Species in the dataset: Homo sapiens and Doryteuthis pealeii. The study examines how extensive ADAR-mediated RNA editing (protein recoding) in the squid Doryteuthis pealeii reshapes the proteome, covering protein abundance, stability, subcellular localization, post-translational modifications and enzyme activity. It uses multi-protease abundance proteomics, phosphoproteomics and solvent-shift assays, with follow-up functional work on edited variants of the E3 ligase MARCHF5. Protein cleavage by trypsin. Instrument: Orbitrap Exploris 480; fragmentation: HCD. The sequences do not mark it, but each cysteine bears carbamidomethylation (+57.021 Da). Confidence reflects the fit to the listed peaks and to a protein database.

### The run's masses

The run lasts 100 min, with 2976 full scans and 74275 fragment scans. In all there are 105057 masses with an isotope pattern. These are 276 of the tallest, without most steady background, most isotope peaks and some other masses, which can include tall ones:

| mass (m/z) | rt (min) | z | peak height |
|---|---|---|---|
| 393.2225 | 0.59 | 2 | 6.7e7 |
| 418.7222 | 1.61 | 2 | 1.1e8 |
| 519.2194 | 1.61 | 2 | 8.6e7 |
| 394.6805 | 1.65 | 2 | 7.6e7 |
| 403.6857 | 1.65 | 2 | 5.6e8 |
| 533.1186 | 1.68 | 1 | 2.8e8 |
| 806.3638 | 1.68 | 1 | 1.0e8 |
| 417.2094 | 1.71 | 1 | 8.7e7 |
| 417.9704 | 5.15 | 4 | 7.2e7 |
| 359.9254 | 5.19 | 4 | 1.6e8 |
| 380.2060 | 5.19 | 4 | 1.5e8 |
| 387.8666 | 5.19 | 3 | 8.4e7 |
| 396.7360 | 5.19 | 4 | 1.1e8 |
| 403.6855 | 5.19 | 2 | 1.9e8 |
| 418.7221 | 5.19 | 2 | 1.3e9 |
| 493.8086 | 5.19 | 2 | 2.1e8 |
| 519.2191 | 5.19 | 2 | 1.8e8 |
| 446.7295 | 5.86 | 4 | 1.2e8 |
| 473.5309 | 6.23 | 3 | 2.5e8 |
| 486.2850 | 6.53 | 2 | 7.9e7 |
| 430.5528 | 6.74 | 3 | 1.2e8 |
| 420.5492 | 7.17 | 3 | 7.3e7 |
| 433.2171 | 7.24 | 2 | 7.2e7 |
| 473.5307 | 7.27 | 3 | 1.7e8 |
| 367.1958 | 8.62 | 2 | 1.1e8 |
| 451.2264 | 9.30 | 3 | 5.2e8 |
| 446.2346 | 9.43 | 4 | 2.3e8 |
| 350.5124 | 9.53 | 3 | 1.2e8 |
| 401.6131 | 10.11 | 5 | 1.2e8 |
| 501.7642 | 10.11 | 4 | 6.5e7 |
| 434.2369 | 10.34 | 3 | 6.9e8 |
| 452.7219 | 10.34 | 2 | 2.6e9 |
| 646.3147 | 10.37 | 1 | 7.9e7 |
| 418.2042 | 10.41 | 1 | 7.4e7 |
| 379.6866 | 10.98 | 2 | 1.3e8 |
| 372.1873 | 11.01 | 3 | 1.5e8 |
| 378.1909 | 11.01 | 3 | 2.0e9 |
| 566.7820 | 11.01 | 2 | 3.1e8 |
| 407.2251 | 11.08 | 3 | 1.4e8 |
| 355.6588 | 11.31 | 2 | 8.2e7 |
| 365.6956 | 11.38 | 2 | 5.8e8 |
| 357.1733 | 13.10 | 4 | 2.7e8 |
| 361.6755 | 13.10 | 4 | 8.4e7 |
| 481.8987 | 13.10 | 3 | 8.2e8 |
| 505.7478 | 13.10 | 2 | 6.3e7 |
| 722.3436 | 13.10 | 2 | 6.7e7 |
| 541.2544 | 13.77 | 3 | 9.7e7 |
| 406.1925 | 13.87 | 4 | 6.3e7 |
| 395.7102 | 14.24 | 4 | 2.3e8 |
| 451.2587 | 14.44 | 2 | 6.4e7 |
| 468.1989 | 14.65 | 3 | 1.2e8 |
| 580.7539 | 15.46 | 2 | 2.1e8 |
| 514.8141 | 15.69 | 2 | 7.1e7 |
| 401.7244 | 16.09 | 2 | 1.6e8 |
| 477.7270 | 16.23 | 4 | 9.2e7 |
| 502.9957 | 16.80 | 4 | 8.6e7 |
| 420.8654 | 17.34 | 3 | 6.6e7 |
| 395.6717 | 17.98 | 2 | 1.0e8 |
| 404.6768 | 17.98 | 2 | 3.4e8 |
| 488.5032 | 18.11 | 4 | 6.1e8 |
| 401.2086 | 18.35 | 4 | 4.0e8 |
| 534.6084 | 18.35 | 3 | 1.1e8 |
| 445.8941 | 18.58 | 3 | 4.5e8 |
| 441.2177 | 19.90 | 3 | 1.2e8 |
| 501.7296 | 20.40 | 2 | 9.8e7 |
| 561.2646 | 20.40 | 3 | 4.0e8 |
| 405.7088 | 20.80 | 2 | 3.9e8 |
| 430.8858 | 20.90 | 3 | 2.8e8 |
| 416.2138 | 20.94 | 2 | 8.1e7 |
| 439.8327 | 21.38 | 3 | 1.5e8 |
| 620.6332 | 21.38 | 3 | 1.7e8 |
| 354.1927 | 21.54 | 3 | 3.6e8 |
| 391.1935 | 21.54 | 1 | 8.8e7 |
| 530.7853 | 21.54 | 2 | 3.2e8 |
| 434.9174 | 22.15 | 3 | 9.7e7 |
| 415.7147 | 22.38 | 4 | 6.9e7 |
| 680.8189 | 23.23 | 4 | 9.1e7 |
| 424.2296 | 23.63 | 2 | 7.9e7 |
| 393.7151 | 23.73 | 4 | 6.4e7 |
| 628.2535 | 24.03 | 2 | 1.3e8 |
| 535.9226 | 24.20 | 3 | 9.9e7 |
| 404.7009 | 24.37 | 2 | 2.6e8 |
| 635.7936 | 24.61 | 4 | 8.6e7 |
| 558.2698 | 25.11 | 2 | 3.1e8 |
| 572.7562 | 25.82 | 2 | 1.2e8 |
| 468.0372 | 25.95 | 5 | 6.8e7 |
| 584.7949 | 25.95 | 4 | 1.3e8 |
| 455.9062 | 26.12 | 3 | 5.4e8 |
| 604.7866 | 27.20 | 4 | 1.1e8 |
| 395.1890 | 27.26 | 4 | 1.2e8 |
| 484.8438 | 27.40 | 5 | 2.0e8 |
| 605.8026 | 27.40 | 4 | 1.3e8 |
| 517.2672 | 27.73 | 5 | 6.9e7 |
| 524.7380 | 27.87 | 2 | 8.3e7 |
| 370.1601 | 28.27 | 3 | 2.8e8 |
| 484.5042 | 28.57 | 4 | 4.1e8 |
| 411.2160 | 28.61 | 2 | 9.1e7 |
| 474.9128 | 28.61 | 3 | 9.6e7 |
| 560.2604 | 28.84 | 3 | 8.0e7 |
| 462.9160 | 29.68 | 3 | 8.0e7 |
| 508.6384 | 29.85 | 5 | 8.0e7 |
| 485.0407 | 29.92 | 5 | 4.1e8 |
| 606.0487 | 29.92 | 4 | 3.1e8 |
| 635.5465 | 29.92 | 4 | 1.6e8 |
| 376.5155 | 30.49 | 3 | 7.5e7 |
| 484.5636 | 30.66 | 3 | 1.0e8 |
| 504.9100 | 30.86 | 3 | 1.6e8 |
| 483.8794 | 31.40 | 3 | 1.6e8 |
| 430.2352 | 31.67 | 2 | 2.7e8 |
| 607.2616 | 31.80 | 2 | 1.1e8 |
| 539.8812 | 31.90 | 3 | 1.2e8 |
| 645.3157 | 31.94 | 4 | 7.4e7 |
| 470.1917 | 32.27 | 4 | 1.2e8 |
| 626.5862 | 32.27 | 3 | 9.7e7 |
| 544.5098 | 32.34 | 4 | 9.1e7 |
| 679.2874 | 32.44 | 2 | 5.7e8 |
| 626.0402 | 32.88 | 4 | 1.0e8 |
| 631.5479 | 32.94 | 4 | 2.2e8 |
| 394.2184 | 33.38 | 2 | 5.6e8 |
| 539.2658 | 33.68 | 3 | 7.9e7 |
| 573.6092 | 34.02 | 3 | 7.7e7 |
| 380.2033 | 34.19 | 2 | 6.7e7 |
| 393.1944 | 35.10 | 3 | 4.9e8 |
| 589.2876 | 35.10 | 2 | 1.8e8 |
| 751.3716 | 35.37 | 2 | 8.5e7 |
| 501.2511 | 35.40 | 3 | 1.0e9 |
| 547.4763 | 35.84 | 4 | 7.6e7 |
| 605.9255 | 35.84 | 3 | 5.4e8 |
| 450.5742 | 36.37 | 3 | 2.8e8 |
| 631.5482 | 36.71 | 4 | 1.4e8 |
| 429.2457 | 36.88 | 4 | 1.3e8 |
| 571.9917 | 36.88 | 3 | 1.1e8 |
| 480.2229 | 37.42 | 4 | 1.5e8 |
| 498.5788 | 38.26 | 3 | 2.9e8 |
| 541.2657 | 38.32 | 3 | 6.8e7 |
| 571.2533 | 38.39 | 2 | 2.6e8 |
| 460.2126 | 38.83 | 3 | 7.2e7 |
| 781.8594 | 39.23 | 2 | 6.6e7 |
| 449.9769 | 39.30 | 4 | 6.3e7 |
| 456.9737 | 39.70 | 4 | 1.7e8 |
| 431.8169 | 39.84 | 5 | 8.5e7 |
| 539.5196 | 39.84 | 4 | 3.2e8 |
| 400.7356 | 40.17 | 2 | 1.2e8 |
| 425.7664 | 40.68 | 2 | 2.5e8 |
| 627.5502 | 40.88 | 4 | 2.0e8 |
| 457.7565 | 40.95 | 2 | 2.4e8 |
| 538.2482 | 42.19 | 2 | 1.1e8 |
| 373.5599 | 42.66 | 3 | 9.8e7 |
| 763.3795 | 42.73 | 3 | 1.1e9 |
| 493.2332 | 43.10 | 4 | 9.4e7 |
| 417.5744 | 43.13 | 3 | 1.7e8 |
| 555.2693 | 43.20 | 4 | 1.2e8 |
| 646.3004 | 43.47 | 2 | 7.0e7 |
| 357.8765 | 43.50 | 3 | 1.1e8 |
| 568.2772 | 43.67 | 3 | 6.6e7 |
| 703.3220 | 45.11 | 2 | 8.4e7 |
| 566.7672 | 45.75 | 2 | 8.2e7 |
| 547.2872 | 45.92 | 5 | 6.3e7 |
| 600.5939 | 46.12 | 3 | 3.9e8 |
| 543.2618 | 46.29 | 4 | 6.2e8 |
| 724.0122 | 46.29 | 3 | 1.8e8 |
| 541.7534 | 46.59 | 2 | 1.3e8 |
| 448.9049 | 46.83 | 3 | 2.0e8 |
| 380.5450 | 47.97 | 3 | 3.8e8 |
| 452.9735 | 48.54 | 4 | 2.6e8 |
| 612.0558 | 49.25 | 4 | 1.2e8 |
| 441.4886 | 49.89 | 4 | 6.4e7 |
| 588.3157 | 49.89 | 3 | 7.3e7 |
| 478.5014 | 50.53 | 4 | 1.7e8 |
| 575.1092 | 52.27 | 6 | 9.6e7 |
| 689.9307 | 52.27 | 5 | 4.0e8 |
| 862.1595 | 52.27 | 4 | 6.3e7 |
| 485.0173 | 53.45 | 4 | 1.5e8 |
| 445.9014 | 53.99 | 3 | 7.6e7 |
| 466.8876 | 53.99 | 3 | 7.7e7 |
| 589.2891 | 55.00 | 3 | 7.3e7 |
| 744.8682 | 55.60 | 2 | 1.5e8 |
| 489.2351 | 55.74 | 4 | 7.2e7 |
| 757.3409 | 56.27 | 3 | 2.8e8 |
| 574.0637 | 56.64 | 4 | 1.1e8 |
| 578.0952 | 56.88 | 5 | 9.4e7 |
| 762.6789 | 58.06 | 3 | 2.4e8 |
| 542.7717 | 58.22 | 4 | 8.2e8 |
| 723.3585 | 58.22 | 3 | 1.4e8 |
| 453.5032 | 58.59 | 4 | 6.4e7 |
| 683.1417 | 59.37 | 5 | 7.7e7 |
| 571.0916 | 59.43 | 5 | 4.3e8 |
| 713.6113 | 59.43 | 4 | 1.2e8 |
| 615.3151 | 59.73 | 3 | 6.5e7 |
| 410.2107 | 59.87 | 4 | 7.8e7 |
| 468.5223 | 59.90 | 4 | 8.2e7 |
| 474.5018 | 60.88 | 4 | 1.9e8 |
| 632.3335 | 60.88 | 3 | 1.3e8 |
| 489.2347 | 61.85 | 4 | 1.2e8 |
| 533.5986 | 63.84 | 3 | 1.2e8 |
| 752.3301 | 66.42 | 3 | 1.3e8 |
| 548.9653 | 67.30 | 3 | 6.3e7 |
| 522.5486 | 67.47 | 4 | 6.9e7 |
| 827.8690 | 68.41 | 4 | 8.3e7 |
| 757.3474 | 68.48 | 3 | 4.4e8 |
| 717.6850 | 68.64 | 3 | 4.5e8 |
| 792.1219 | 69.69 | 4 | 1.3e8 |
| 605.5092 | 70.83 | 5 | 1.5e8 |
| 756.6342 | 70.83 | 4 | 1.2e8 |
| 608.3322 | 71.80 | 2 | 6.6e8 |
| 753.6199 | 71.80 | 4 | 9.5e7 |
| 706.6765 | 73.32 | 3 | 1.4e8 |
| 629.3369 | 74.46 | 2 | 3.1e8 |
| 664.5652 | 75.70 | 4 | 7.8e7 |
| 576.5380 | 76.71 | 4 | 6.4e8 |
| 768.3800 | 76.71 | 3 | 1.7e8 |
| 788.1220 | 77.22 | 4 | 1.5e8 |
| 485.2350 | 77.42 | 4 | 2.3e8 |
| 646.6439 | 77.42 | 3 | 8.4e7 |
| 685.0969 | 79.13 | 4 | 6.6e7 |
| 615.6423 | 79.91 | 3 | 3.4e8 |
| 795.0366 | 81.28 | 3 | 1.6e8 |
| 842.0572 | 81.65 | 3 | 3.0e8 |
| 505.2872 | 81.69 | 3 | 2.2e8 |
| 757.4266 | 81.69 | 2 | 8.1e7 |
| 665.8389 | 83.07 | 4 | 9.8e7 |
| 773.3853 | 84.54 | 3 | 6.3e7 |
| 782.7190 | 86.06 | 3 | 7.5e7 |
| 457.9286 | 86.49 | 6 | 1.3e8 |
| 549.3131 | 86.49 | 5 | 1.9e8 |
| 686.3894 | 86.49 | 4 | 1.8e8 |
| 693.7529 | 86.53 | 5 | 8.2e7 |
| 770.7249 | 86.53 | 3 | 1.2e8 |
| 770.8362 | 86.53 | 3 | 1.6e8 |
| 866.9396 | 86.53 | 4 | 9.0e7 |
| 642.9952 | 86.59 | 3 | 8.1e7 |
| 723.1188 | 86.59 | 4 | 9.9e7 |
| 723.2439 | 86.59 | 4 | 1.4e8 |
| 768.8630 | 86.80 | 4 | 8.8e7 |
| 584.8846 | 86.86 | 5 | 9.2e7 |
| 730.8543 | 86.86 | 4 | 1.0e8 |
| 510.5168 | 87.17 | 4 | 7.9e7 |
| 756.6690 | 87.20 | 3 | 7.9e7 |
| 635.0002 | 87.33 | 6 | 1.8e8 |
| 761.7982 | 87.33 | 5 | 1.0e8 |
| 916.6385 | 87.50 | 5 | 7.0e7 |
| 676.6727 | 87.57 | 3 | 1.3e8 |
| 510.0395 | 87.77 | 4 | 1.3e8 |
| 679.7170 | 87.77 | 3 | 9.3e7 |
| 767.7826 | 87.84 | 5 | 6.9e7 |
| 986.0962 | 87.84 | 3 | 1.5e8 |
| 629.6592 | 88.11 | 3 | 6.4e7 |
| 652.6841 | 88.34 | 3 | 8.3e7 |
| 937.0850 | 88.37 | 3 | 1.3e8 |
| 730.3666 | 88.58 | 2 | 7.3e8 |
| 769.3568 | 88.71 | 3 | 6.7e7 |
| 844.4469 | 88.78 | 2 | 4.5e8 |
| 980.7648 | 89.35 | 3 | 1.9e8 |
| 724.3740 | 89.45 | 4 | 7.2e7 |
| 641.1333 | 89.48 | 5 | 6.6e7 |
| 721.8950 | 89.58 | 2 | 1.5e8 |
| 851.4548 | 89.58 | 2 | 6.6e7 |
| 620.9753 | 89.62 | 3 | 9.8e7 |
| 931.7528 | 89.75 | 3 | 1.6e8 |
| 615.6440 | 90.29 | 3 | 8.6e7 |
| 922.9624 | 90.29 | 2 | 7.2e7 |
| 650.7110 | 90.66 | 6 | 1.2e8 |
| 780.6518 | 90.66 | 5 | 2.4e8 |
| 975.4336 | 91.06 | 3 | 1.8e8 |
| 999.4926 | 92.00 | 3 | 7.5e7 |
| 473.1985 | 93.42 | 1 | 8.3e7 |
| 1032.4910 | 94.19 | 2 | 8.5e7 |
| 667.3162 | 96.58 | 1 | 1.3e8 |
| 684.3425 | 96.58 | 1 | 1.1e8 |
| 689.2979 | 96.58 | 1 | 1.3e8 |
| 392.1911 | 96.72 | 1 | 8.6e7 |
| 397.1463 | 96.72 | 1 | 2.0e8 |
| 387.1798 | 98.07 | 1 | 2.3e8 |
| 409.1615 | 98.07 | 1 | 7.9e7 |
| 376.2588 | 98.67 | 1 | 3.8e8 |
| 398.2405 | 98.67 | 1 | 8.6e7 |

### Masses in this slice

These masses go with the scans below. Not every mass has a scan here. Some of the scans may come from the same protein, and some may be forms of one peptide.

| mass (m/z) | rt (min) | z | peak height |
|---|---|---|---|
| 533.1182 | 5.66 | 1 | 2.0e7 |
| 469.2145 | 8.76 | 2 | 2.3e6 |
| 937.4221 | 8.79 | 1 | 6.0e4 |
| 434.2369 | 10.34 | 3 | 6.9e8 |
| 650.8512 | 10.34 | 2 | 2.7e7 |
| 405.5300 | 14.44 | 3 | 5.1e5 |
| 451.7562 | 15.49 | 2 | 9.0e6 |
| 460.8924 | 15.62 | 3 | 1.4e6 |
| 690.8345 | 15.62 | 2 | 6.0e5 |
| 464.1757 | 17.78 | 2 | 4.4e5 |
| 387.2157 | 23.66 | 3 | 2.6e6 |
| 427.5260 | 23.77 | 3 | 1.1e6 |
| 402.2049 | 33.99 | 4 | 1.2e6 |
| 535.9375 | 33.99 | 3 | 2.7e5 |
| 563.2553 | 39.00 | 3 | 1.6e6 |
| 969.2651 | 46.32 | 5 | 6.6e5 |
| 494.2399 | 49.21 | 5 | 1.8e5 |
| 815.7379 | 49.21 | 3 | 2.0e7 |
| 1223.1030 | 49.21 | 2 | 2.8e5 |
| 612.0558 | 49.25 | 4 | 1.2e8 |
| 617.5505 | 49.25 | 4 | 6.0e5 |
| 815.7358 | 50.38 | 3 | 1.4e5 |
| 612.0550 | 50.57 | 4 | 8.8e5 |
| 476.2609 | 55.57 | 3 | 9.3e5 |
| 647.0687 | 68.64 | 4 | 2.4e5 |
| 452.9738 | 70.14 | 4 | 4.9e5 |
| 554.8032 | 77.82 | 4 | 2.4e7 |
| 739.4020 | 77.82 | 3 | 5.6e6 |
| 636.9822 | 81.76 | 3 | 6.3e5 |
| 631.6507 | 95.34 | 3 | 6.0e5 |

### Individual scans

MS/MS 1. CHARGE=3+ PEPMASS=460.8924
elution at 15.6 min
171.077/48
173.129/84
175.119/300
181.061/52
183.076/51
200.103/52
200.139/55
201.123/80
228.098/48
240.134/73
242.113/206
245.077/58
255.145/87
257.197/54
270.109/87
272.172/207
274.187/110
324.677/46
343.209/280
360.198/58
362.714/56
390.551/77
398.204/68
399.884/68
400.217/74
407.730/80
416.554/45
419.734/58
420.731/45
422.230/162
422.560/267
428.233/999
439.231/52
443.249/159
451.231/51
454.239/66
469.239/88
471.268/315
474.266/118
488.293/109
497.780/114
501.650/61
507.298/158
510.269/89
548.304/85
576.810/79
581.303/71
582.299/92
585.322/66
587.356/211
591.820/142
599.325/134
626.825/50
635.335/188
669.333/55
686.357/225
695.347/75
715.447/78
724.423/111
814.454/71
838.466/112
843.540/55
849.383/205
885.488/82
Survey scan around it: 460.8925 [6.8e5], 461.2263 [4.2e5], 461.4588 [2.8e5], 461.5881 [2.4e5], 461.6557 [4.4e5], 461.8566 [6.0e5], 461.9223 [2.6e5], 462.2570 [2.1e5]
Explained peaks:
mz,ion
428.233,precursor-H3PO4+++
471.268,y4
175.119,y1
343.209,y3
686.357,y6
272.172,y2
443.249,y8++
507.298,y9++
599.325,y5
582.299,y5-NH3
469.239,b5-H3PO4
270.109,b3-H3PO4
255.145,y2-NH3
885.488,y8
407.730,y7++
814.454,y7
398.204,b4-H3PO4
585.322,y11-H3PO4++
454.239,y4-NH3
200.139,int. KA
669.333,y6-NH3
200.103,int. QA
183.076,b2-H3PO4
ID: (ac)-AS(ph)SKAKSQQAPR
Confidence: moderate, 70%
Other contenders: (ac)-ASS(ph)KAKSQQAPR (very low, 30%)

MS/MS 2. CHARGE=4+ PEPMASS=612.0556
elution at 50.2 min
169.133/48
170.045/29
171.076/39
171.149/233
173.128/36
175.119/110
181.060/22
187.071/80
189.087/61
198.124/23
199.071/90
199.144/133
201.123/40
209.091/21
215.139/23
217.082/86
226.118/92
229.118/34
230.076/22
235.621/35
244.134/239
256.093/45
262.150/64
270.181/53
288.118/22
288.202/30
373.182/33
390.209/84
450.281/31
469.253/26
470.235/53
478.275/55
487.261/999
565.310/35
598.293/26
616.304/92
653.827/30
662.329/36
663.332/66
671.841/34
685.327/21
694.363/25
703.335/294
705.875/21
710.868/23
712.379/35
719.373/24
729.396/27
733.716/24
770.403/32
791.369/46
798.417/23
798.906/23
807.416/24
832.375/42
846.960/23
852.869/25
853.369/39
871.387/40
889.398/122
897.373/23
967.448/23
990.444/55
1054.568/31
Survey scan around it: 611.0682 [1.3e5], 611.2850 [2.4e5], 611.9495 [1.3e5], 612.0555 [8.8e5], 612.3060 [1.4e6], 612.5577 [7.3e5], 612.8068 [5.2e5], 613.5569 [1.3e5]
Explained peaks:
mz,ion
487.261,y4
703.335,y6
244.134,y4++
171.149,a2
199.144,b2
889.398,y8
175.119,y1
226.118,int. PQ
616.304,y5
199.071,int. ES-H2O
217.082,int. ES
390.209,y3
187.071,int. GE
663.332,b13-NH3++
262.150,y2
189.087,int. ES-CO
990.444,y9
478.275,b5
270.181,b3
470.235,y4-NH3
832.375,y7
201.123,int. SL
871.387,y8-H2O
173.128,int. SL-CO
235.621,y4-NH3++
712.379,b7
565.310,b6
671.841,b13++
373.182,y3-NH3
450.281,a5
1054.568,b10
469.253,y4-H2O
598.293,y5-H2O
694.363,b7-H2O
807.416,b16++
719.373,b14-H2O++
215.139,int. LT
798.417,b16-H2O++
198.124,int. PQ-CO
798.906,b16-NH3++
230.076,int. DN
288.118,int. TGE
685.327,y6-H2O
ID: VVAAHSFKVDNSSLTGESEPQSR
Confidence: very high, 99%
Other contenders: none

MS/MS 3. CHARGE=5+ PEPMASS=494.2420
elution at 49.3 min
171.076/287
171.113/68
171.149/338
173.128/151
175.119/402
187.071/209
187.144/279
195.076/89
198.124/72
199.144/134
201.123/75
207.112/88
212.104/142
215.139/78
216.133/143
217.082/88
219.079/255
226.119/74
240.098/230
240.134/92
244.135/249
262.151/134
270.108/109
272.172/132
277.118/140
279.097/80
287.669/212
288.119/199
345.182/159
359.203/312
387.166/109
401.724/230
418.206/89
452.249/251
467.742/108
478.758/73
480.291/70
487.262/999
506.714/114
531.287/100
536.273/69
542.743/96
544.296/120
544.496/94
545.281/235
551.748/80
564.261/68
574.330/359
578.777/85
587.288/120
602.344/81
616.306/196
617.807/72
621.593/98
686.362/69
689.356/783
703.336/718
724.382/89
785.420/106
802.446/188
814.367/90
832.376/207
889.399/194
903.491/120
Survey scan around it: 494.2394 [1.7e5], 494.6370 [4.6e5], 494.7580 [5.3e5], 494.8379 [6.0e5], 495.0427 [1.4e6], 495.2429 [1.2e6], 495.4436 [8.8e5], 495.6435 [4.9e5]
Explained peaks: no assignments
ID: none found

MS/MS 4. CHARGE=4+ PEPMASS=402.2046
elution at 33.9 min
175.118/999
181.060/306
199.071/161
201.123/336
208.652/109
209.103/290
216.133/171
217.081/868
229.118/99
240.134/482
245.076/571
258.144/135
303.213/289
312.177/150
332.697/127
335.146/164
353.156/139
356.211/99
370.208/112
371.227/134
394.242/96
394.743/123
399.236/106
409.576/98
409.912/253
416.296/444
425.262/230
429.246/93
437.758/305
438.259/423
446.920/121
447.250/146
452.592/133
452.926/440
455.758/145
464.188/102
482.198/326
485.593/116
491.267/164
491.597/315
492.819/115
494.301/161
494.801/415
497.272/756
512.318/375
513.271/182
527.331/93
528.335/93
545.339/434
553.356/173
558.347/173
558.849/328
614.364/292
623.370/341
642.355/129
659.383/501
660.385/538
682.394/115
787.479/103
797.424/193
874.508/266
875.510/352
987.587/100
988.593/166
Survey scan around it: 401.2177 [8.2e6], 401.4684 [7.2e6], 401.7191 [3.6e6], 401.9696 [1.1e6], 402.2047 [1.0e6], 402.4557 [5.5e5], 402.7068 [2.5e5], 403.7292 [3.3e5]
Explained peaks:
mz,ion
175.118,y1
482.198,b5
209.103,b2
425.262,y3
797.424,y6
513.271,y8++
553.356,y4
335.146,b4-H2O
312.177,y2
455.758,y7++
353.156,b4
371.227,int. EKL
332.697,y5-H2O++
682.394,y5
464.188,b5-H2O
ID: HAGSEVDLDEKLHR
Confidence: very high, 99%
Other contenders: none

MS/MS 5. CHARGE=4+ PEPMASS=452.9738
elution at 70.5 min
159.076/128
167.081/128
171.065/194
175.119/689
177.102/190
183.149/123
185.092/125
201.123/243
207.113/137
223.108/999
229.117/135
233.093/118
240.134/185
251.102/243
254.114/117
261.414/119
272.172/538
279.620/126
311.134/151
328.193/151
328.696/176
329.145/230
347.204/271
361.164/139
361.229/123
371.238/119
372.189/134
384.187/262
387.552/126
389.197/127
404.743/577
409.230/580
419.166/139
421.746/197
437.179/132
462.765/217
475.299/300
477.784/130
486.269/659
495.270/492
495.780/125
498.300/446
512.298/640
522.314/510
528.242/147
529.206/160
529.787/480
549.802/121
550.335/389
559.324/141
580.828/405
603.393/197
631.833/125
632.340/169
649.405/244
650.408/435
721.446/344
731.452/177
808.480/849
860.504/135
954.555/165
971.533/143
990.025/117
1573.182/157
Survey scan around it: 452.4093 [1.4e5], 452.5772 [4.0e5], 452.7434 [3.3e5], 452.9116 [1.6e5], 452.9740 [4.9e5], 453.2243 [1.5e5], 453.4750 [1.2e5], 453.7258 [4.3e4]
Explained peaks: no assignments
ID: none found

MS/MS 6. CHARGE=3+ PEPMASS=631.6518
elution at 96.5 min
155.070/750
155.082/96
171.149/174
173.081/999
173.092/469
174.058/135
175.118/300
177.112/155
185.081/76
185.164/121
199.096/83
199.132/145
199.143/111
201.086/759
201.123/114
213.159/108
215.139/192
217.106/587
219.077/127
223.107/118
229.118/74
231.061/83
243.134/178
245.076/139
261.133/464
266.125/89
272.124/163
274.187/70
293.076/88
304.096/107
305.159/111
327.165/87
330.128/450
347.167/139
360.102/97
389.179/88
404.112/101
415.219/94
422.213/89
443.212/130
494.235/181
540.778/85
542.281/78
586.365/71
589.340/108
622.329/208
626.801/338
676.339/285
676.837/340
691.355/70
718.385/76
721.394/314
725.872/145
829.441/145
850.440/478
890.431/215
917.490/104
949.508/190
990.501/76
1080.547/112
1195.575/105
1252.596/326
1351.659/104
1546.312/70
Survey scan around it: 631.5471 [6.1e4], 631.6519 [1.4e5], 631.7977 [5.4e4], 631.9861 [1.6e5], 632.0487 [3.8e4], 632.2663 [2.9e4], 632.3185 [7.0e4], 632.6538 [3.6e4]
Explained peaks:
mz,ion
201.086,b2
850.440,y7
173.092,a2
330.128,b3
676.837,y12++ iso1
626.801,y11++
1252.596,y11
721.394,y6
175.118,y1
676.339,y12++
622.329,y5
215.139,int. EL-CO
949.508,y8
494.235,y4
243.134,int. EL
171.149,int. VV-CO
272.124,int. VGD
725.872,y13++
347.167,y3
443.212,b4
185.164,int. LV-CO
201.123,int. VE-CO
1080.547,y9
199.143,int. VV
213.159,int. LV
304.096,int. GDM
1195.575,y10
1351.659,y12
415.219,a4
540.778,y9++
542.281,b5
229.118,int. VE
691.355,b13-H2O++
ID: AEELVVGDMVEVKFGDR
Confidence: very high, 99%
Other contenders: none

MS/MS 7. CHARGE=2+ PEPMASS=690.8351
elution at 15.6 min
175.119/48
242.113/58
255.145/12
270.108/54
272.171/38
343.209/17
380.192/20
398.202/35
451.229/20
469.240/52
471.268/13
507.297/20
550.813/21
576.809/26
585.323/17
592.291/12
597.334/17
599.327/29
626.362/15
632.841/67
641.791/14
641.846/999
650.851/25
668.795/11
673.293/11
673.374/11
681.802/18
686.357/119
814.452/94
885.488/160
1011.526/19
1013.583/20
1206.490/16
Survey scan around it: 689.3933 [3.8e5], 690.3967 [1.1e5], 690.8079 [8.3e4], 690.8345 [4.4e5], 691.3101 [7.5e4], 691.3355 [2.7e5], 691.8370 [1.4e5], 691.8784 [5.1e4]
Explained peaks:
mz,ion
641.846,precursor-H3PO4++
885.488,y8
686.357,y6
814.452,y7
270.108,b3-H3PO4
469.240,b5-H3PO4
175.119,y1
272.171,y2
398.202,b4-H3PO4
599.327,y5
550.813,y10++
507.297,y9++
1013.583,y9
1011.526,b10-H3PO4
597.334,b6-H3PO4
343.209,y3
585.323,y11-H3PO4++
471.268,y4
255.145,y2-NH3
ID: (ac)-AS(ph)SKAKSQQAPR
Confidence: high, 90%
Other contenders: (ac)-ASS(ph)KAKSQQAPR (very low, 10%)

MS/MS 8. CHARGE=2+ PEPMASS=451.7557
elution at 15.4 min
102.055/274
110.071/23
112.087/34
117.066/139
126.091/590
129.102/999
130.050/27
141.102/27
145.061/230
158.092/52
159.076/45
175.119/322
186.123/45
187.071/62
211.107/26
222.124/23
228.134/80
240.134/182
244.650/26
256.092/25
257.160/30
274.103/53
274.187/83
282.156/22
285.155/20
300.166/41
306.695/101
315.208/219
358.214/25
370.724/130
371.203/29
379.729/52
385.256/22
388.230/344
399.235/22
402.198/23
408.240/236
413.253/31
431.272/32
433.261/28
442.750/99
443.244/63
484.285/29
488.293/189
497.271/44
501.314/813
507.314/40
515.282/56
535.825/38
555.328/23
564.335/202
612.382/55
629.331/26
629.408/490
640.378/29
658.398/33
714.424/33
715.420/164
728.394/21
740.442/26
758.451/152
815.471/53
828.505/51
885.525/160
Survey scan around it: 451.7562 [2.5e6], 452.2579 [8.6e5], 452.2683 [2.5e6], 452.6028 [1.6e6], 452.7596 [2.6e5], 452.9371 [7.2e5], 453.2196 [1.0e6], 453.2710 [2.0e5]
Explained peaks:
mz,ion
501.314,y4
629.408,y5
388.230,y3
175.119,y1
102.055,E immonium
408.240,y7++
145.061,b2
315.208,y5++
758.451,y6
117.066,a2
370.724,y6-H2O++
306.695,y5-NH3++
442.750,precursor-H2O++
274.187,y2
228.134,int. LN
443.244,precursor-NH3++
187.071,int. GE
515.282,b5
612.382,y5-NH3
274.103,b3
815.471,y7
379.729,y6++
158.092,y1-NH3
159.076,int. GE-CO
497.271,b5-H2O
112.087,R-NH3 immonium
257.160,y2-NH3
371.203,y3-NH3
484.285,y4-NH3
740.442,y6-H2O
256.092,b3-H2O
402.198,b4
399.235,y7-H2O++
728.394,b7
ID: SGEKLNVR
Confidence: very high, 99%
Other contenders: none

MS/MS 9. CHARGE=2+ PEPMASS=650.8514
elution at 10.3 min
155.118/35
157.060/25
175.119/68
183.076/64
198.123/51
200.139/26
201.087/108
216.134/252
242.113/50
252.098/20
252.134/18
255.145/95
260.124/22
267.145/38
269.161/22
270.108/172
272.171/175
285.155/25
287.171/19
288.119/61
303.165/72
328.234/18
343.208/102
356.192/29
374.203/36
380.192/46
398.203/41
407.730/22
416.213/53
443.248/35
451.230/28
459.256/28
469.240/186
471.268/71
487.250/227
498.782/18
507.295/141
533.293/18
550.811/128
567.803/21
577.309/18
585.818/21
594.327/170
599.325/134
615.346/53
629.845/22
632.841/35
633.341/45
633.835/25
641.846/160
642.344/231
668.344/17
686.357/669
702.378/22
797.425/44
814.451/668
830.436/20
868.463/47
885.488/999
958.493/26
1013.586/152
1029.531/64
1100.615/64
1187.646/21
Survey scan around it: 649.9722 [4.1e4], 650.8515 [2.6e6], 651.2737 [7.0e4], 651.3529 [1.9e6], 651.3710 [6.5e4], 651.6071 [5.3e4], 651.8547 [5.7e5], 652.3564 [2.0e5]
Against scan 7, this peptide measures about 79.97 Da lighter. Recurring here: that scan's y4, y5, y6, y7, y8, y9, y9++ and y10++.
Explained peaks:
mz,ion
885.488,y8
686.357,y6
814.451,y7
216.134,int. SK
642.344,precursor-NH3++
487.250,b5
469.240,b5-H2O
272.171,y2
270.108,b3-H2O
594.327,y11++
641.846,precursor-H2O++
1013.586,y9
507.295,y9++
599.325,y5
550.811,y10++
201.087,b2
343.208,y3
255.145,y2-NH3
303.165,int. SSK
471.268,y4
175.119,y1
1029.531,b10
1100.615,y10
183.076,b2-H2O
288.119,b3
615.346,b6
416.213,b4
198.123,int. SK-H2O
868.463,y8-NH3
797.425,y7-NH3
398.203,b4-H2O
374.203,int. SSKA
443.248,y8++
459.256,a5
958.493,b9
200.139,int. KA
285.155,int. SSK-H2O
269.161,int. SKA-H2O
260.124,a3
702.378,b7
407.730,y7++
585.818,y11-NH3++
1187.646,y11
830.436,b8
287.171,int. SKA
328.234,int. KAK
498.782,y9-NH3++
668.344,y6-H2O
ID: (ac)-ASSKAKSQQAPR
Confidence: very high, 99%
Other contenders: none

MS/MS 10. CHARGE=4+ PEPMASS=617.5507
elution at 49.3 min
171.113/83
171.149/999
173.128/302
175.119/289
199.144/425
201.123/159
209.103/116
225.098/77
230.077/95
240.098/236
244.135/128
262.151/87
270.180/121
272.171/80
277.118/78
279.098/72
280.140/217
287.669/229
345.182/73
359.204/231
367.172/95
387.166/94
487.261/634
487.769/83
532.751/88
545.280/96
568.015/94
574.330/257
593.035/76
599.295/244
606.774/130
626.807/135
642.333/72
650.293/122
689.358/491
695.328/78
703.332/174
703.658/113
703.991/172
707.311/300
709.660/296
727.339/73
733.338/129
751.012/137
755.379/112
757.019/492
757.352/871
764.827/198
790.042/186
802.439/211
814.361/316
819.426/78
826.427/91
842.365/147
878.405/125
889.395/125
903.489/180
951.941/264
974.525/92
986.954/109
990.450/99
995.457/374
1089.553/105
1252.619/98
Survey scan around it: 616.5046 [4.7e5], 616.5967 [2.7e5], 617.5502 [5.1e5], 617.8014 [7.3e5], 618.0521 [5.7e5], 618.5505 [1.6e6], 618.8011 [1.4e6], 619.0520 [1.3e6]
Explained peaks: no assignments
ID: not identified

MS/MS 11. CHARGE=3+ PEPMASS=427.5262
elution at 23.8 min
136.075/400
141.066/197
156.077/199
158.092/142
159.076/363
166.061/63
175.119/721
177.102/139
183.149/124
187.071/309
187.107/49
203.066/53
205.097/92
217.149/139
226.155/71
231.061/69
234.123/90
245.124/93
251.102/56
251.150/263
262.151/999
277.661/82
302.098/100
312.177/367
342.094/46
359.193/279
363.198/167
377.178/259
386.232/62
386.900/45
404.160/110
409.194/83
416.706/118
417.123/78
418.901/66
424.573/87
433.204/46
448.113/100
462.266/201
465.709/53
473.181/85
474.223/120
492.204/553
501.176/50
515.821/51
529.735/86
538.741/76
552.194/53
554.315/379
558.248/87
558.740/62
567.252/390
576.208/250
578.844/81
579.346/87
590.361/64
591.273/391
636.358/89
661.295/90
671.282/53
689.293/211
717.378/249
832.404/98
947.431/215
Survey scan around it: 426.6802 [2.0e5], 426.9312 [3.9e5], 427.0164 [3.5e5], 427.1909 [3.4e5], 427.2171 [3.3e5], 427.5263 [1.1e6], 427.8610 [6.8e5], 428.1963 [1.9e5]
Explained peaks:
mz,ion
175.119,y1
136.075,Y immonium
567.252,y9++
554.315,y4
312.177,y2
359.193,y5++
717.378,y5
947.431,y7
158.092,y1-NH3
177.102,a2
474.223,y7++
416.706,y6++
302.098,int. GED
832.404,y6
205.097,b2
558.248,y9-H2O++
529.735,y8-H2O++
409.194,y3-NH3
277.661,y4++
417.123,int. GEDD
538.741,y8++
558.740,y9-NH3++
465.709,y7-NH3++
ID: FGEDDYKNHR
Confidence: very high, 99%
Other contenders: none

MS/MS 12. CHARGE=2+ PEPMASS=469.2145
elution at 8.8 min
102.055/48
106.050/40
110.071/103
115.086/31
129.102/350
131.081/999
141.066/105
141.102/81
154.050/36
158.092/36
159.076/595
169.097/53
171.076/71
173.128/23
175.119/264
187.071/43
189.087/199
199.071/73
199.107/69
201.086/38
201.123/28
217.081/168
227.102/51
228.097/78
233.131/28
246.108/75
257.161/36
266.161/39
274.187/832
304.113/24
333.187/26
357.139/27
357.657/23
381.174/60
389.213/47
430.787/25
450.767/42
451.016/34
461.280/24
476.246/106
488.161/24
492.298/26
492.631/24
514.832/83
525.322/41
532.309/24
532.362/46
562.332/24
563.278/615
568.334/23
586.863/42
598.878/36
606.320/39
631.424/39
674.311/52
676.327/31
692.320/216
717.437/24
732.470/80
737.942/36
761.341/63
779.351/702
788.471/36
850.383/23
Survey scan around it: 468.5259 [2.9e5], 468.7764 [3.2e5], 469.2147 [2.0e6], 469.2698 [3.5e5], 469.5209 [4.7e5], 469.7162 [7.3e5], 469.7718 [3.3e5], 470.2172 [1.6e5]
Explained peaks:
mz,ion
131.081,a2
779.351,y7
563.278,y5
159.076,b2
175.119,y1
692.320,y6
189.087,int. SE-CO
217.081,int. SE
476.246,y4
141.066,b2-H2O
228.097,b3-H2O
246.108,b3
199.071,int. SE-H2O
761.341,y7-H2O
381.174,y7-H2O++
674.311,y6-H2O
102.055,E immonium
389.213,y3
158.092,y1-NH3
357.139,b4-H2O
304.113,int. SES
ID: TGSESSVDR
Confidence: high, 85%
Other contenders: TGSESSDVR (very low, 10%)

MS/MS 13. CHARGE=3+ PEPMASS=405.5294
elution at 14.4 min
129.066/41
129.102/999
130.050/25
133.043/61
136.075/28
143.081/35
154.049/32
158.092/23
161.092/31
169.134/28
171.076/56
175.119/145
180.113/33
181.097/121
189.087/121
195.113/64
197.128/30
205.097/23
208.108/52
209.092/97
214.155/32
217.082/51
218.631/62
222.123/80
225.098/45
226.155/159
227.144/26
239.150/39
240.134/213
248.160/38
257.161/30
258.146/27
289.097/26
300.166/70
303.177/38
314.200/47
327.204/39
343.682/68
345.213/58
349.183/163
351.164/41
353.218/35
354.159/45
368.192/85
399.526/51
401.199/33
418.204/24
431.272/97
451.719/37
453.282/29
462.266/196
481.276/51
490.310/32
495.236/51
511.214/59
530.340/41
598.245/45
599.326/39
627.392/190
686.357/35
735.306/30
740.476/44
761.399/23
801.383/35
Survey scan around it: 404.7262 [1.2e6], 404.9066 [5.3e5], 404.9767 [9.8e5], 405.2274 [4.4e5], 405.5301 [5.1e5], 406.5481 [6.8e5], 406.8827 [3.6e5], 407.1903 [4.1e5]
Explained peaks:
mz,ion
462.266,y4
349.183,y3
175.119,y1
209.092,b2-NH3
300.166,y5++
343.682,y6++
511.214,b5-H2O
208.108,b2-H2O
495.236,y9++
399.526,precursor-H2O+++
598.245,b6-H2O
599.326,y5
451.719,y8++
801.383,y7
686.357,y6
401.199,y7++
735.306,b7-H2O
158.092,y1-NH3
ID: QPSTDSHISSR
Confidence: very high, 99%
Other contenders: none

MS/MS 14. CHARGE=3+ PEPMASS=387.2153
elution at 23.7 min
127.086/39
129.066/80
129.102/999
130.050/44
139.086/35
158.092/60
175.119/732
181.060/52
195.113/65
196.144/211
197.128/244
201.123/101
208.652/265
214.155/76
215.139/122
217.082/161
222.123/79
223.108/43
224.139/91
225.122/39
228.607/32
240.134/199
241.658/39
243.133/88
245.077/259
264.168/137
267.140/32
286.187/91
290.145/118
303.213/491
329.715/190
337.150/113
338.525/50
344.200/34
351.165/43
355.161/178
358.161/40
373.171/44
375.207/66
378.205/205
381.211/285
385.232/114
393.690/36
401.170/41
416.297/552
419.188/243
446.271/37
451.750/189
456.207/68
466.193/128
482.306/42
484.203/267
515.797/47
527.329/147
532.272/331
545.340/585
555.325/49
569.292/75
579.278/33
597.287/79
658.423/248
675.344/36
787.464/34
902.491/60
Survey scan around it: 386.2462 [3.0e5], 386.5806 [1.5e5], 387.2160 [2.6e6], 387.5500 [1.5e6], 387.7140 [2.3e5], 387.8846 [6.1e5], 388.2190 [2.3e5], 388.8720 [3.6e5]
Explained peaks:
mz,ion
129.102,y1-H2O
545.340,y4
416.297,y3
303.213,y2
381.211,precursor-H2O+++
484.203,b4-H2O
208.652,y3++
245.077,int. DE
658.423,y5
240.134,b2-H2O
329.715,y5++
451.750,y7++
355.161,b3-H2O
217.082,int. DE-CO
527.329,y4-H2O
264.168,y4-H2O++
215.139,int. EL-CO
385.232,y6-H2O++
286.187,y2-NH3
243.133,int. EL
597.287,b5-H2O
902.491,y7
515.797,y8++
373.171,b3
358.161,int. DEL
225.122,int. EL-H2O
787.464,y6
344.200,y8+++
ID: EKDELELRK
Confidence: low, 45%
Other contenders: KEDELELRK (very low, 30%)

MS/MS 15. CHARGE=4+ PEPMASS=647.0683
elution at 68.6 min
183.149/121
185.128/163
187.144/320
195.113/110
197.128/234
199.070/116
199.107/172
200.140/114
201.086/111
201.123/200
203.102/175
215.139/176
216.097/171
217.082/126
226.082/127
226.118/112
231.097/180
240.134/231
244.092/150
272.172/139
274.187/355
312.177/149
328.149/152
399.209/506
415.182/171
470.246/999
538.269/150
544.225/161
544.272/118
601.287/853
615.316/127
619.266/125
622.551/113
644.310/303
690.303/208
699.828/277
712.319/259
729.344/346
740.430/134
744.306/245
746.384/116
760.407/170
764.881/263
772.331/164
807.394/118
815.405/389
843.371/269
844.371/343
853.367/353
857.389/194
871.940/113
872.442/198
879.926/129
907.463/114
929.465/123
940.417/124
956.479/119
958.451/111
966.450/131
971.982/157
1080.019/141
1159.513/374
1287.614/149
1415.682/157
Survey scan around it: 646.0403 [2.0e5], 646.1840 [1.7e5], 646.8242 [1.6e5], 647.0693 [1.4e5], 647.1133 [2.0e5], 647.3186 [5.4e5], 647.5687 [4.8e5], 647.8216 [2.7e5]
Explained peaks:
mz,ion
470.246,y4
601.287,y5
399.209,y3
815.405,y14++
1159.513,y10
729.344,y6
844.371,y7
187.144,int. LT-CO
644.310,y11++
699.828,y12-NH3++
843.371,b8
764.881,y13++
712.319,y6-NH3
197.128,b2
872.442,y15++ iso1
231.097,int. TE
215.139,int. LT
203.102,int. TE-CO
199.107,int. PT
415.182,int. PTES
216.097,int. DQ-CO
772.331,b7
185.128,int. AL
544.225,int. PTESE
971.982,y17++
328.149,int. PTE
244.092,int. DQ
312.177,y2
1287.614,y11
1080.019,y19++
217.082,int. ES
199.070,int. ES-H2O
907.463,y16++
871.940,y15++
201.086,int. EA
ID: VPTESEEALTLQKSDLDQMASHR
Confidence: very high, 99%
Other contenders: none

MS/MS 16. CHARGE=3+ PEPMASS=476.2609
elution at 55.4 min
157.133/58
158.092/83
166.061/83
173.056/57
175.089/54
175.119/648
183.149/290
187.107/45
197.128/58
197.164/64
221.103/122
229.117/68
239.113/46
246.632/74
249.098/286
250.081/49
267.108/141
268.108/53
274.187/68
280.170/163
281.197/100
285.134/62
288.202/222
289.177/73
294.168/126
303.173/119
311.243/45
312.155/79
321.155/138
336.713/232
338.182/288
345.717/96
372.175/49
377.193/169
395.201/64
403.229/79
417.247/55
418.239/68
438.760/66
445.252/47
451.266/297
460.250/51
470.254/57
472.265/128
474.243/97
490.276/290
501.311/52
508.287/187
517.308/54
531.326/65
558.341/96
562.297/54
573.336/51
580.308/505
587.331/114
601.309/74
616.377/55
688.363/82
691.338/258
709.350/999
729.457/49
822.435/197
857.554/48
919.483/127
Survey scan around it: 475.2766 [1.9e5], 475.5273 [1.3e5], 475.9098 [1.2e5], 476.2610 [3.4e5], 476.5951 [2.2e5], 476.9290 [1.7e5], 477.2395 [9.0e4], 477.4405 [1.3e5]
Explained peaks:
mz,ion
709.350,y5
175.119,y1
580.308,y4
451.266,y3
490.276,b4-H2O
338.182,y2
249.098,b2-H2O
691.338,y5-H2O
822.435,y6
508.287,b4
377.193,b3-H2O
267.108,b2
321.155,y2-NH3
919.483,y7
294.168,b5-H2O++
303.173,b5++
587.331,b5-H2O
158.092,y1-NH3
395.201,b3
470.254,precursor-H2O+++
562.297,y4-H2O
460.250,y7++
372.175,int. IEE
239.113,a2
ID: EHKIPIEELYR
Confidence: very high, 99%
Other contenders: none

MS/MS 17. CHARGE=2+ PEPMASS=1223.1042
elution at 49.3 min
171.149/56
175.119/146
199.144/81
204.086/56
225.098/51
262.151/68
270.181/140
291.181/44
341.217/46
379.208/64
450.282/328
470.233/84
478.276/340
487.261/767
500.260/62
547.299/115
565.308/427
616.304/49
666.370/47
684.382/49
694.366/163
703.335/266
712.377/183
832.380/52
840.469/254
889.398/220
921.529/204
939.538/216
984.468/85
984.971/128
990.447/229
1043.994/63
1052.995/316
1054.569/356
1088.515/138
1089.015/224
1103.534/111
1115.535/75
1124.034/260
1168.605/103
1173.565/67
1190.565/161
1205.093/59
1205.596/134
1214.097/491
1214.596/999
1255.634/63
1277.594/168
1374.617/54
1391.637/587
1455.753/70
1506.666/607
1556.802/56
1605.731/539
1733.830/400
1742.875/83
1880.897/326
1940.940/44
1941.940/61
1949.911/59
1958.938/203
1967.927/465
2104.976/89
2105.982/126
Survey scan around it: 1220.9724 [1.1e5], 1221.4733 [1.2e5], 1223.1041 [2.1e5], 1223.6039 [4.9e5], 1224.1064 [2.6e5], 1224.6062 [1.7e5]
Same neutral mass as scan 2, at another charge. Shared peaks include scan 2's y1, y2, y4, y5, y6, y7, y8 and y9.
Explained peaks:
mz,ion
1214.596,precursor-NH3++
487.261,y4
1506.666,y14
1391.637,y13
1605.731,y15
1214.097,precursor-H2O++
1967.927,y18
565.308,b6
1733.830,y16
1054.569,b10
478.276,b5
450.282,a5
1880.897,y17
1052.995,y19++
703.335,y6
1124.034,y21++
840.469,b8
990.447,y9
1089.015,y20++ iso1
889.398,y8
939.538,b9
921.529,b9-H2O
1958.938,b19
712.377,b7
1277.594,y12
694.366,b7-H2O
1190.565,y11
175.119,y1
270.181,b3
1088.515,y20++
984.971,y18++ iso1
2105.982,y19 iso1
547.299,b6-H2O
1103.534,y10
1168.605,b11
2104.976,y19
984.468,y18++
470.233,y4-NH3
1742.875,b17
199.144,b2
1455.753,b14
262.151,y2
1173.565,y22++
379.208,int. VAAH
1043.994,y19-H2O++
1255.634,b12
500.260,int. HSFK
1941.940,b19-H2O iso1
1949.911,y18-H2O
171.149,a2
1556.802,b15
1374.617,y13-NH3
832.380,y7
225.098,int. HS
684.382,a7
616.304,y5
341.217,b4
1940.940,b19-H2O
ID: VVAAHSFKVDNSSLTGESEPQSR
Confidence: very high, 99%
Other contenders: none

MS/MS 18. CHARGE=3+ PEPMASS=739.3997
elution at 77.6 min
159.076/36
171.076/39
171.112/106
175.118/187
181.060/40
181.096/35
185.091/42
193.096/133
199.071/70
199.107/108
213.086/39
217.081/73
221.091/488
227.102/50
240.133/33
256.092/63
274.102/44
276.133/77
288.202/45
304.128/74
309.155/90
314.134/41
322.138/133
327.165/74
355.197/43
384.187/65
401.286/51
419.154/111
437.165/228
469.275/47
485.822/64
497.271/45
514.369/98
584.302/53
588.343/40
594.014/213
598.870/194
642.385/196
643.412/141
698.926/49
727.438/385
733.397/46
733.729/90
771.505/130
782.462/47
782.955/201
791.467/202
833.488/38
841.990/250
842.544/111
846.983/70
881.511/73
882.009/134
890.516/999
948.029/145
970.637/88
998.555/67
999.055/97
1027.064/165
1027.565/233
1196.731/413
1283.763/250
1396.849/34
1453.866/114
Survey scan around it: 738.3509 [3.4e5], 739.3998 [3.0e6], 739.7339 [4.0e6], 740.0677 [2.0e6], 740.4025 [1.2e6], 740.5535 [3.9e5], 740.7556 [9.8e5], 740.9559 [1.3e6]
Explained peaks:
mz,ion
890.516,y16++
221.091,b2
1196.731,y10
727.438,y13++
841.990,y15++
1283.763,y11
1027.565,y19++ iso1
437.165,b4
791.467,y14++
782.955,y14-NH3++
642.385,y11++
598.870,y10++
175.118,y1
1027.064,y19++
948.029,y17++
643.412,y5
882.009,y16-NH3++
193.096,a2
322.138,b3
771.505,y6
1453.866,y13
419.154,b4-H2O
842.544,y7
199.107,int. PT
171.112,int. GL
514.369,y4
999.055,y18++ iso1
733.729,precursor-NH3+++
309.155,int. PTQ-H2O
970.637,y8
327.165,int. PTQ
304.128,b3-H2O
217.081,int. TD
881.511,y16-H2O++
199.071,int. TD-H2O
998.555,y18++
384.187,int. PTQG
485.822,y8++
256.092,int. GTD-H2O
584.302,int. PTQGLS
401.286,y3
227.102,int. PE
698.926,y12++
782.462,y14-H2O++
733.397,precursor-H2O+++
497.271,int. PTQGL
288.202,y2
274.102,int. GTD
355.197,int. PEK
185.091,int. SP
314.134,int. TDP
213.086,int. DP
159.076,int. GT
181.096,int. PT-H2O
1396.849,y12
ID: YGTDPTQGLSPEKAKEILLR
Confidence: very high, 99%
Other contenders: none

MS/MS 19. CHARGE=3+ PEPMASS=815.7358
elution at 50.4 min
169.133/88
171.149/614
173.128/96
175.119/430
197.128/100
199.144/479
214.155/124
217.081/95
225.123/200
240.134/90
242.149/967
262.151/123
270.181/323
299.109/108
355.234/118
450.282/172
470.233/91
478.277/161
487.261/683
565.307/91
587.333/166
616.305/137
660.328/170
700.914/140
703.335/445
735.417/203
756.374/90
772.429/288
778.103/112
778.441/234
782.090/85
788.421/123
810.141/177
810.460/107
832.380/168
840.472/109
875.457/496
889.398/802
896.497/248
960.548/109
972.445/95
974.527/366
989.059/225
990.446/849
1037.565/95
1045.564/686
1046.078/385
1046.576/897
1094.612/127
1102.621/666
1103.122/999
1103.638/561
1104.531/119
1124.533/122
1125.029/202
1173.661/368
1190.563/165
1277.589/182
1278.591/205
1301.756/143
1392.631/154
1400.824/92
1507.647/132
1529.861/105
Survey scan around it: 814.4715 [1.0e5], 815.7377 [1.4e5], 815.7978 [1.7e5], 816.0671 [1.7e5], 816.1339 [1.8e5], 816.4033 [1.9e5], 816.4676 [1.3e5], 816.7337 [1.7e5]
Same neutral mass as scan 2, at another charge and at about the same time. Recurring here: that scan's y1, y2, y4, y5, y6, y7, y8 and y9.
Explained peaks:
mz,ion
242.149,int. VAA
990.446,y9
889.398,y8
487.261,y4
171.149,a2
199.144,b2
703.335,y6
175.119,y1
270.181,b3
1278.591,y12 iso1
1277.589,y12
450.282,a5
832.380,y7
1190.563,y11
478.277,b5
616.305,y5
262.151,y2
840.472,b8
972.445,y9-H2O
470.233,y4-NH3
565.307,b6
ID: VVAAHSFKVDNSSLTGESEPQSR
Confidence: very high, 99%
Other contenders: none

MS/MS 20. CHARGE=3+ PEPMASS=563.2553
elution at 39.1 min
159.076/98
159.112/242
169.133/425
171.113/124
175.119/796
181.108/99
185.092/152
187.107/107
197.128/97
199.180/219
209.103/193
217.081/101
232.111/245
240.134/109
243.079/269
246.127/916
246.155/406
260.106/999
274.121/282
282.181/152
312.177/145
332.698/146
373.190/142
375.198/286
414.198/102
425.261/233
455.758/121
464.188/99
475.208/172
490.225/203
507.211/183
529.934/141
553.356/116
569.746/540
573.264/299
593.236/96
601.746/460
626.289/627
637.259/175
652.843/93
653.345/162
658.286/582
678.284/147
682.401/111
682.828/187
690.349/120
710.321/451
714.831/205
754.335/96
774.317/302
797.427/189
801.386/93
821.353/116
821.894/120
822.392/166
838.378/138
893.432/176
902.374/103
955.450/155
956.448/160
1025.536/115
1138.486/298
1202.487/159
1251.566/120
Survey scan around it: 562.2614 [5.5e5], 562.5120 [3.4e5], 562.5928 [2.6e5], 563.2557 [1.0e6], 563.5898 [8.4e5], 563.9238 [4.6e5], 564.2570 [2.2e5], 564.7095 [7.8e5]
Explained peaks:
mz,ion
175.119,y1
425.261,y3
209.103,b2
797.427,y6
678.284,b7-H3PO4
332.698,y5-H2O++
312.177,y2
529.934,precursor-H3PO4+++
455.758,y7++
690.349,y12-H3PO4++
553.356,y4
1025.536,y8
682.401,y5
464.188,b5-H3PO4
181.108,a2
ID: HAGS(ph)EVDLDEKLHR picked at isotope +2
Confidence: high, 90%
Other contenders: none

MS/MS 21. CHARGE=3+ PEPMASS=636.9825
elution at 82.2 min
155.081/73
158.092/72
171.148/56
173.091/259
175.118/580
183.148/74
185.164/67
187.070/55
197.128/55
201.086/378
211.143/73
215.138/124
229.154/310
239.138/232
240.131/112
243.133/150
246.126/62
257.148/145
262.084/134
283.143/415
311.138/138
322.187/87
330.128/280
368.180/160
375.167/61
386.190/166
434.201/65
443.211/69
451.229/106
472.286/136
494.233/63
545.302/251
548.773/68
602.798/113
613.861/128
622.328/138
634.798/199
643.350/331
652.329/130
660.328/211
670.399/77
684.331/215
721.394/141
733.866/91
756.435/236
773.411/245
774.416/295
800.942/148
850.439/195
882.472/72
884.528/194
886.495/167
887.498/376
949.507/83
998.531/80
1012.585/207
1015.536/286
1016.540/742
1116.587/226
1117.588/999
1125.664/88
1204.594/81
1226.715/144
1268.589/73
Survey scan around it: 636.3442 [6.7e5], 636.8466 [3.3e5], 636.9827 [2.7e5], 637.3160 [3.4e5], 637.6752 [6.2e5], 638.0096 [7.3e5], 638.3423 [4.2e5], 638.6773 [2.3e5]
Compared with scan 6, this peptide measures about 15.99 Da heavier. The peaks in common include that scan's b3, b4, y1, y4, y5, y6, y7 and y8. Shifted by that mass, divided by the ion's charge: that scan's y9++ to 548.773, y11 to 1268.589, y11++ to 634.798, y12++ to 684.331, y13++ to 733.866.
Explained peaks:
mz,ion
175.118,y1
201.086,b2
330.128,b3
173.091,a2
684.331,y12++
634.798,y11++
850.439,y7
721.394,y6
622.328,y5
652.329,y12-CH4SO++
602.798,y11-CH4SO++
733.866,y13++
949.507,y8
1204.594,y11-CH4SO
1268.589,y11
158.092,y1-NH3
443.211,b4
548.773,y9++
494.233,y4
ID: AEELVVGDM(ox)VEVKFGDR
Confidence: very high, 99%
Other contenders: none

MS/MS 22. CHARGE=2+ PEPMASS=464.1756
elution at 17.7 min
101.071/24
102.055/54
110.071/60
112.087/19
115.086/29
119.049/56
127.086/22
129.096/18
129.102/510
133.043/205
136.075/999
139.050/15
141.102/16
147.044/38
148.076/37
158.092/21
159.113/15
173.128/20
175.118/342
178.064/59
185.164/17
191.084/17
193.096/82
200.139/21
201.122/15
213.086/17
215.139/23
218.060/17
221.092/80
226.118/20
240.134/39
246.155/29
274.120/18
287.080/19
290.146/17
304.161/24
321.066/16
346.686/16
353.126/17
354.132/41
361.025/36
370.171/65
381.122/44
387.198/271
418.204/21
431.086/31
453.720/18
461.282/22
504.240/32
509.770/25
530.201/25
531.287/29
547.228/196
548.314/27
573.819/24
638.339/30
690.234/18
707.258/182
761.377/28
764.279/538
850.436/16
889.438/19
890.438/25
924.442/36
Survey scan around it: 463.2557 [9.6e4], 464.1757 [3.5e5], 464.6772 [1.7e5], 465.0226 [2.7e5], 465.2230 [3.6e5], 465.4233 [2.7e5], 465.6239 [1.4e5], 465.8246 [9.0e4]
Explained peaks:
mz,ion
136.075,Y immonium
764.279,y6
175.118,y1
387.198,y3
133.043,C(cam) immonium
547.228,y4
707.258,y5
193.096,a2
221.092,b2
370.171,y3-NH3
381.122,b3
354.132,y5++
530.201,y4-NH3
158.092,y1-NH3
112.087,R-NH3 immonium
690.234,y5-NH3
274.120,y4++
290.146,y2
353.126,a3
213.086,int. PD
218.060,int. GC
321.066,int. CC
ID: YGCCPDR
Confidence: high, 90%
Other contenders: none

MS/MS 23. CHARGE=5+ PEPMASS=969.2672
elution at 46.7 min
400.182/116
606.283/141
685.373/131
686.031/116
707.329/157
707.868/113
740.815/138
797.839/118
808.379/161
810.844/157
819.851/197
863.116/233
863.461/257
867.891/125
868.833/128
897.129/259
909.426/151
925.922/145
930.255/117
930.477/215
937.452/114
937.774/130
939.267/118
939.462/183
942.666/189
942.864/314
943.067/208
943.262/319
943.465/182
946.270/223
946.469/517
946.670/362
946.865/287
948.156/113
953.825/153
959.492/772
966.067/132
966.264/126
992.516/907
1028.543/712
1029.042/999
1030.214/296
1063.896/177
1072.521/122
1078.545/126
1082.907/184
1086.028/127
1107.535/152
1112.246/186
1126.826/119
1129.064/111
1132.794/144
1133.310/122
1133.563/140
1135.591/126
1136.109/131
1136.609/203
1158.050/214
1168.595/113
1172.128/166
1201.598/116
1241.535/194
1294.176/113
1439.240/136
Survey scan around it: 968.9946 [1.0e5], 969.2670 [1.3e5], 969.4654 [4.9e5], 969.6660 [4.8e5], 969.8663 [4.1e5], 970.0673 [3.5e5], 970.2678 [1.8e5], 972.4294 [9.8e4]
Explained peaks: no assignments
ID: none found

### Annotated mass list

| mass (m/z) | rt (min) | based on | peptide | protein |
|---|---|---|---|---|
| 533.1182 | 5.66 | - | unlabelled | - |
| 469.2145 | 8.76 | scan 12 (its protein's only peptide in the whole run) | TGSESSVDR | COPG2 (rests on one peptide) |
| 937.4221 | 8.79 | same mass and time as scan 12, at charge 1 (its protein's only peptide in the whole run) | TGSESSVDR | COPG2 (rests on one peptide) |
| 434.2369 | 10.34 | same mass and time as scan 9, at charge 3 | (ac)-ASSKAKSQQAPR | Sodium/potassium-transporting ATPase subunit alpha (A4LAB2) |
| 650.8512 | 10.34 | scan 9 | (ac)-ASSKAKSQQAPR | Sodium/potassium-transporting ATPase subunit alpha (A4LAB2) |
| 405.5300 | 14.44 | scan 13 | QPSTDSHISSR | Anion exchange protein (A4K8Z5) |
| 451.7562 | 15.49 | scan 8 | SGEKLNVR | Sodium/potassium-transporting ATPase subunit alpha (A4LAB2) |
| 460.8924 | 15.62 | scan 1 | (ac)-AS(ph)SKAKSQQAPR (site uncertain) | Sodium/potassium-transporting ATPase subunit alpha (A4LAB2) |
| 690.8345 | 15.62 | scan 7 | (ac)-AS(ph)SKAKSQQAPR (site uncertain) | Sodium/potassium-transporting ATPase subunit alpha (A4LAB2) |
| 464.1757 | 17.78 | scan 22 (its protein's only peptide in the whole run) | YGCCPDR | PAPLN (rests on one peptide) |
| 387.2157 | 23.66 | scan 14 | EKDELELRK (only a guess) | - |
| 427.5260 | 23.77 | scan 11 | FGEDDYKNHR | Anion exchange protein (A4K8Z5) |
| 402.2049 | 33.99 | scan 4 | HAGSEVDLDEKLHR | Anion exchange protein (A4K8Z5) |
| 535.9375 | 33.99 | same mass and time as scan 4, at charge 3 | HAGSEVDLDEKLHR | Anion exchange protein (A4K8Z5) |
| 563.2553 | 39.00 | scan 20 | HAGS(ph)EVDLDEKLHR picked at isotope +2 | Anion exchange protein (A4K8Z5) |
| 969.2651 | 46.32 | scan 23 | unlabelled | - |
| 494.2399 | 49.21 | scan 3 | unlabelled | - |
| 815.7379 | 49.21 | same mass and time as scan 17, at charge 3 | VVAAHSFKVDNSSLTGESEPQSR | Sodium/potassium-transporting ATPase subunit alpha (A4LAB2) |
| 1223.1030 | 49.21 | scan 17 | VVAAHSFKVDNSSLTGESEPQSR | Sodium/potassium-transporting ATPase subunit alpha (A4LAB2) |
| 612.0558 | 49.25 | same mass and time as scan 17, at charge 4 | VVAAHSFKVDNSSLTGESEPQSR | Sodium/potassium-transporting ATPase subunit alpha (A4LAB2) |
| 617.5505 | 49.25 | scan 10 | unlabelled | - |
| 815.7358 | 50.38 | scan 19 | VVAAHSFKVDNSSLTGESEPQSR | Sodium/potassium-transporting ATPase subunit alpha (A4LAB2) |
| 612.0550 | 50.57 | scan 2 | VVAAHSFKVDNSSLTGESEPQSR | Sodium/potassium-transporting ATPase subunit alpha (A4LAB2) |
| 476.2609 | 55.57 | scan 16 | EHKIPIEELYR | Sodium/potassium-transporting ATPase subunit alpha (A4LAB2) |
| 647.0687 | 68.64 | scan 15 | VPTESEEALTLQKSDLDQMASHR | Anion exchange protein (A4K8Z5) |
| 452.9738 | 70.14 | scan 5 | unlabelled | - |
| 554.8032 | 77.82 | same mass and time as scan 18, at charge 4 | YGTDPTQGLSPEKAKEILLR | Sodium/potassium-transporting ATPase subunit alpha (A4LAB2) |
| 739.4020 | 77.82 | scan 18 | YGTDPTQGLSPEKAKEILLR | Sodium/potassium-transporting ATPase subunit alpha (A4LAB2) |
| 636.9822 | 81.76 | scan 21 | AEELVVGDM(ox)VEVKFGDR | Sodium/potassium-transporting ATPase subunit alpha (A4LAB2) |
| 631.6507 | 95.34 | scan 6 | AEELVVGDMVEVKFGDR | Sodium/potassium-transporting ATPase subunit alpha (A4LAB2) |

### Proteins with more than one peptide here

- Scans 1, 2, 6, 7, 8, 9, 16, 17, 18, 19 and 21: 6 peptides of Sodium/potassium-transporting ATPase subunit alpha (A4LAB2, Doryteuthis pealeii). These scans cover residues 2-13, 48-58, 60-79, 179-203 and 210-232 of its 1028 residues.
- Scans 4, 11, 13, 15 and 20: 4 peptides of Anion exchange protein (A4K8Z5, Doryteuthis pealeii). These scans cover residues 104-113, 234-244 and 397-433 of its 1481 residues.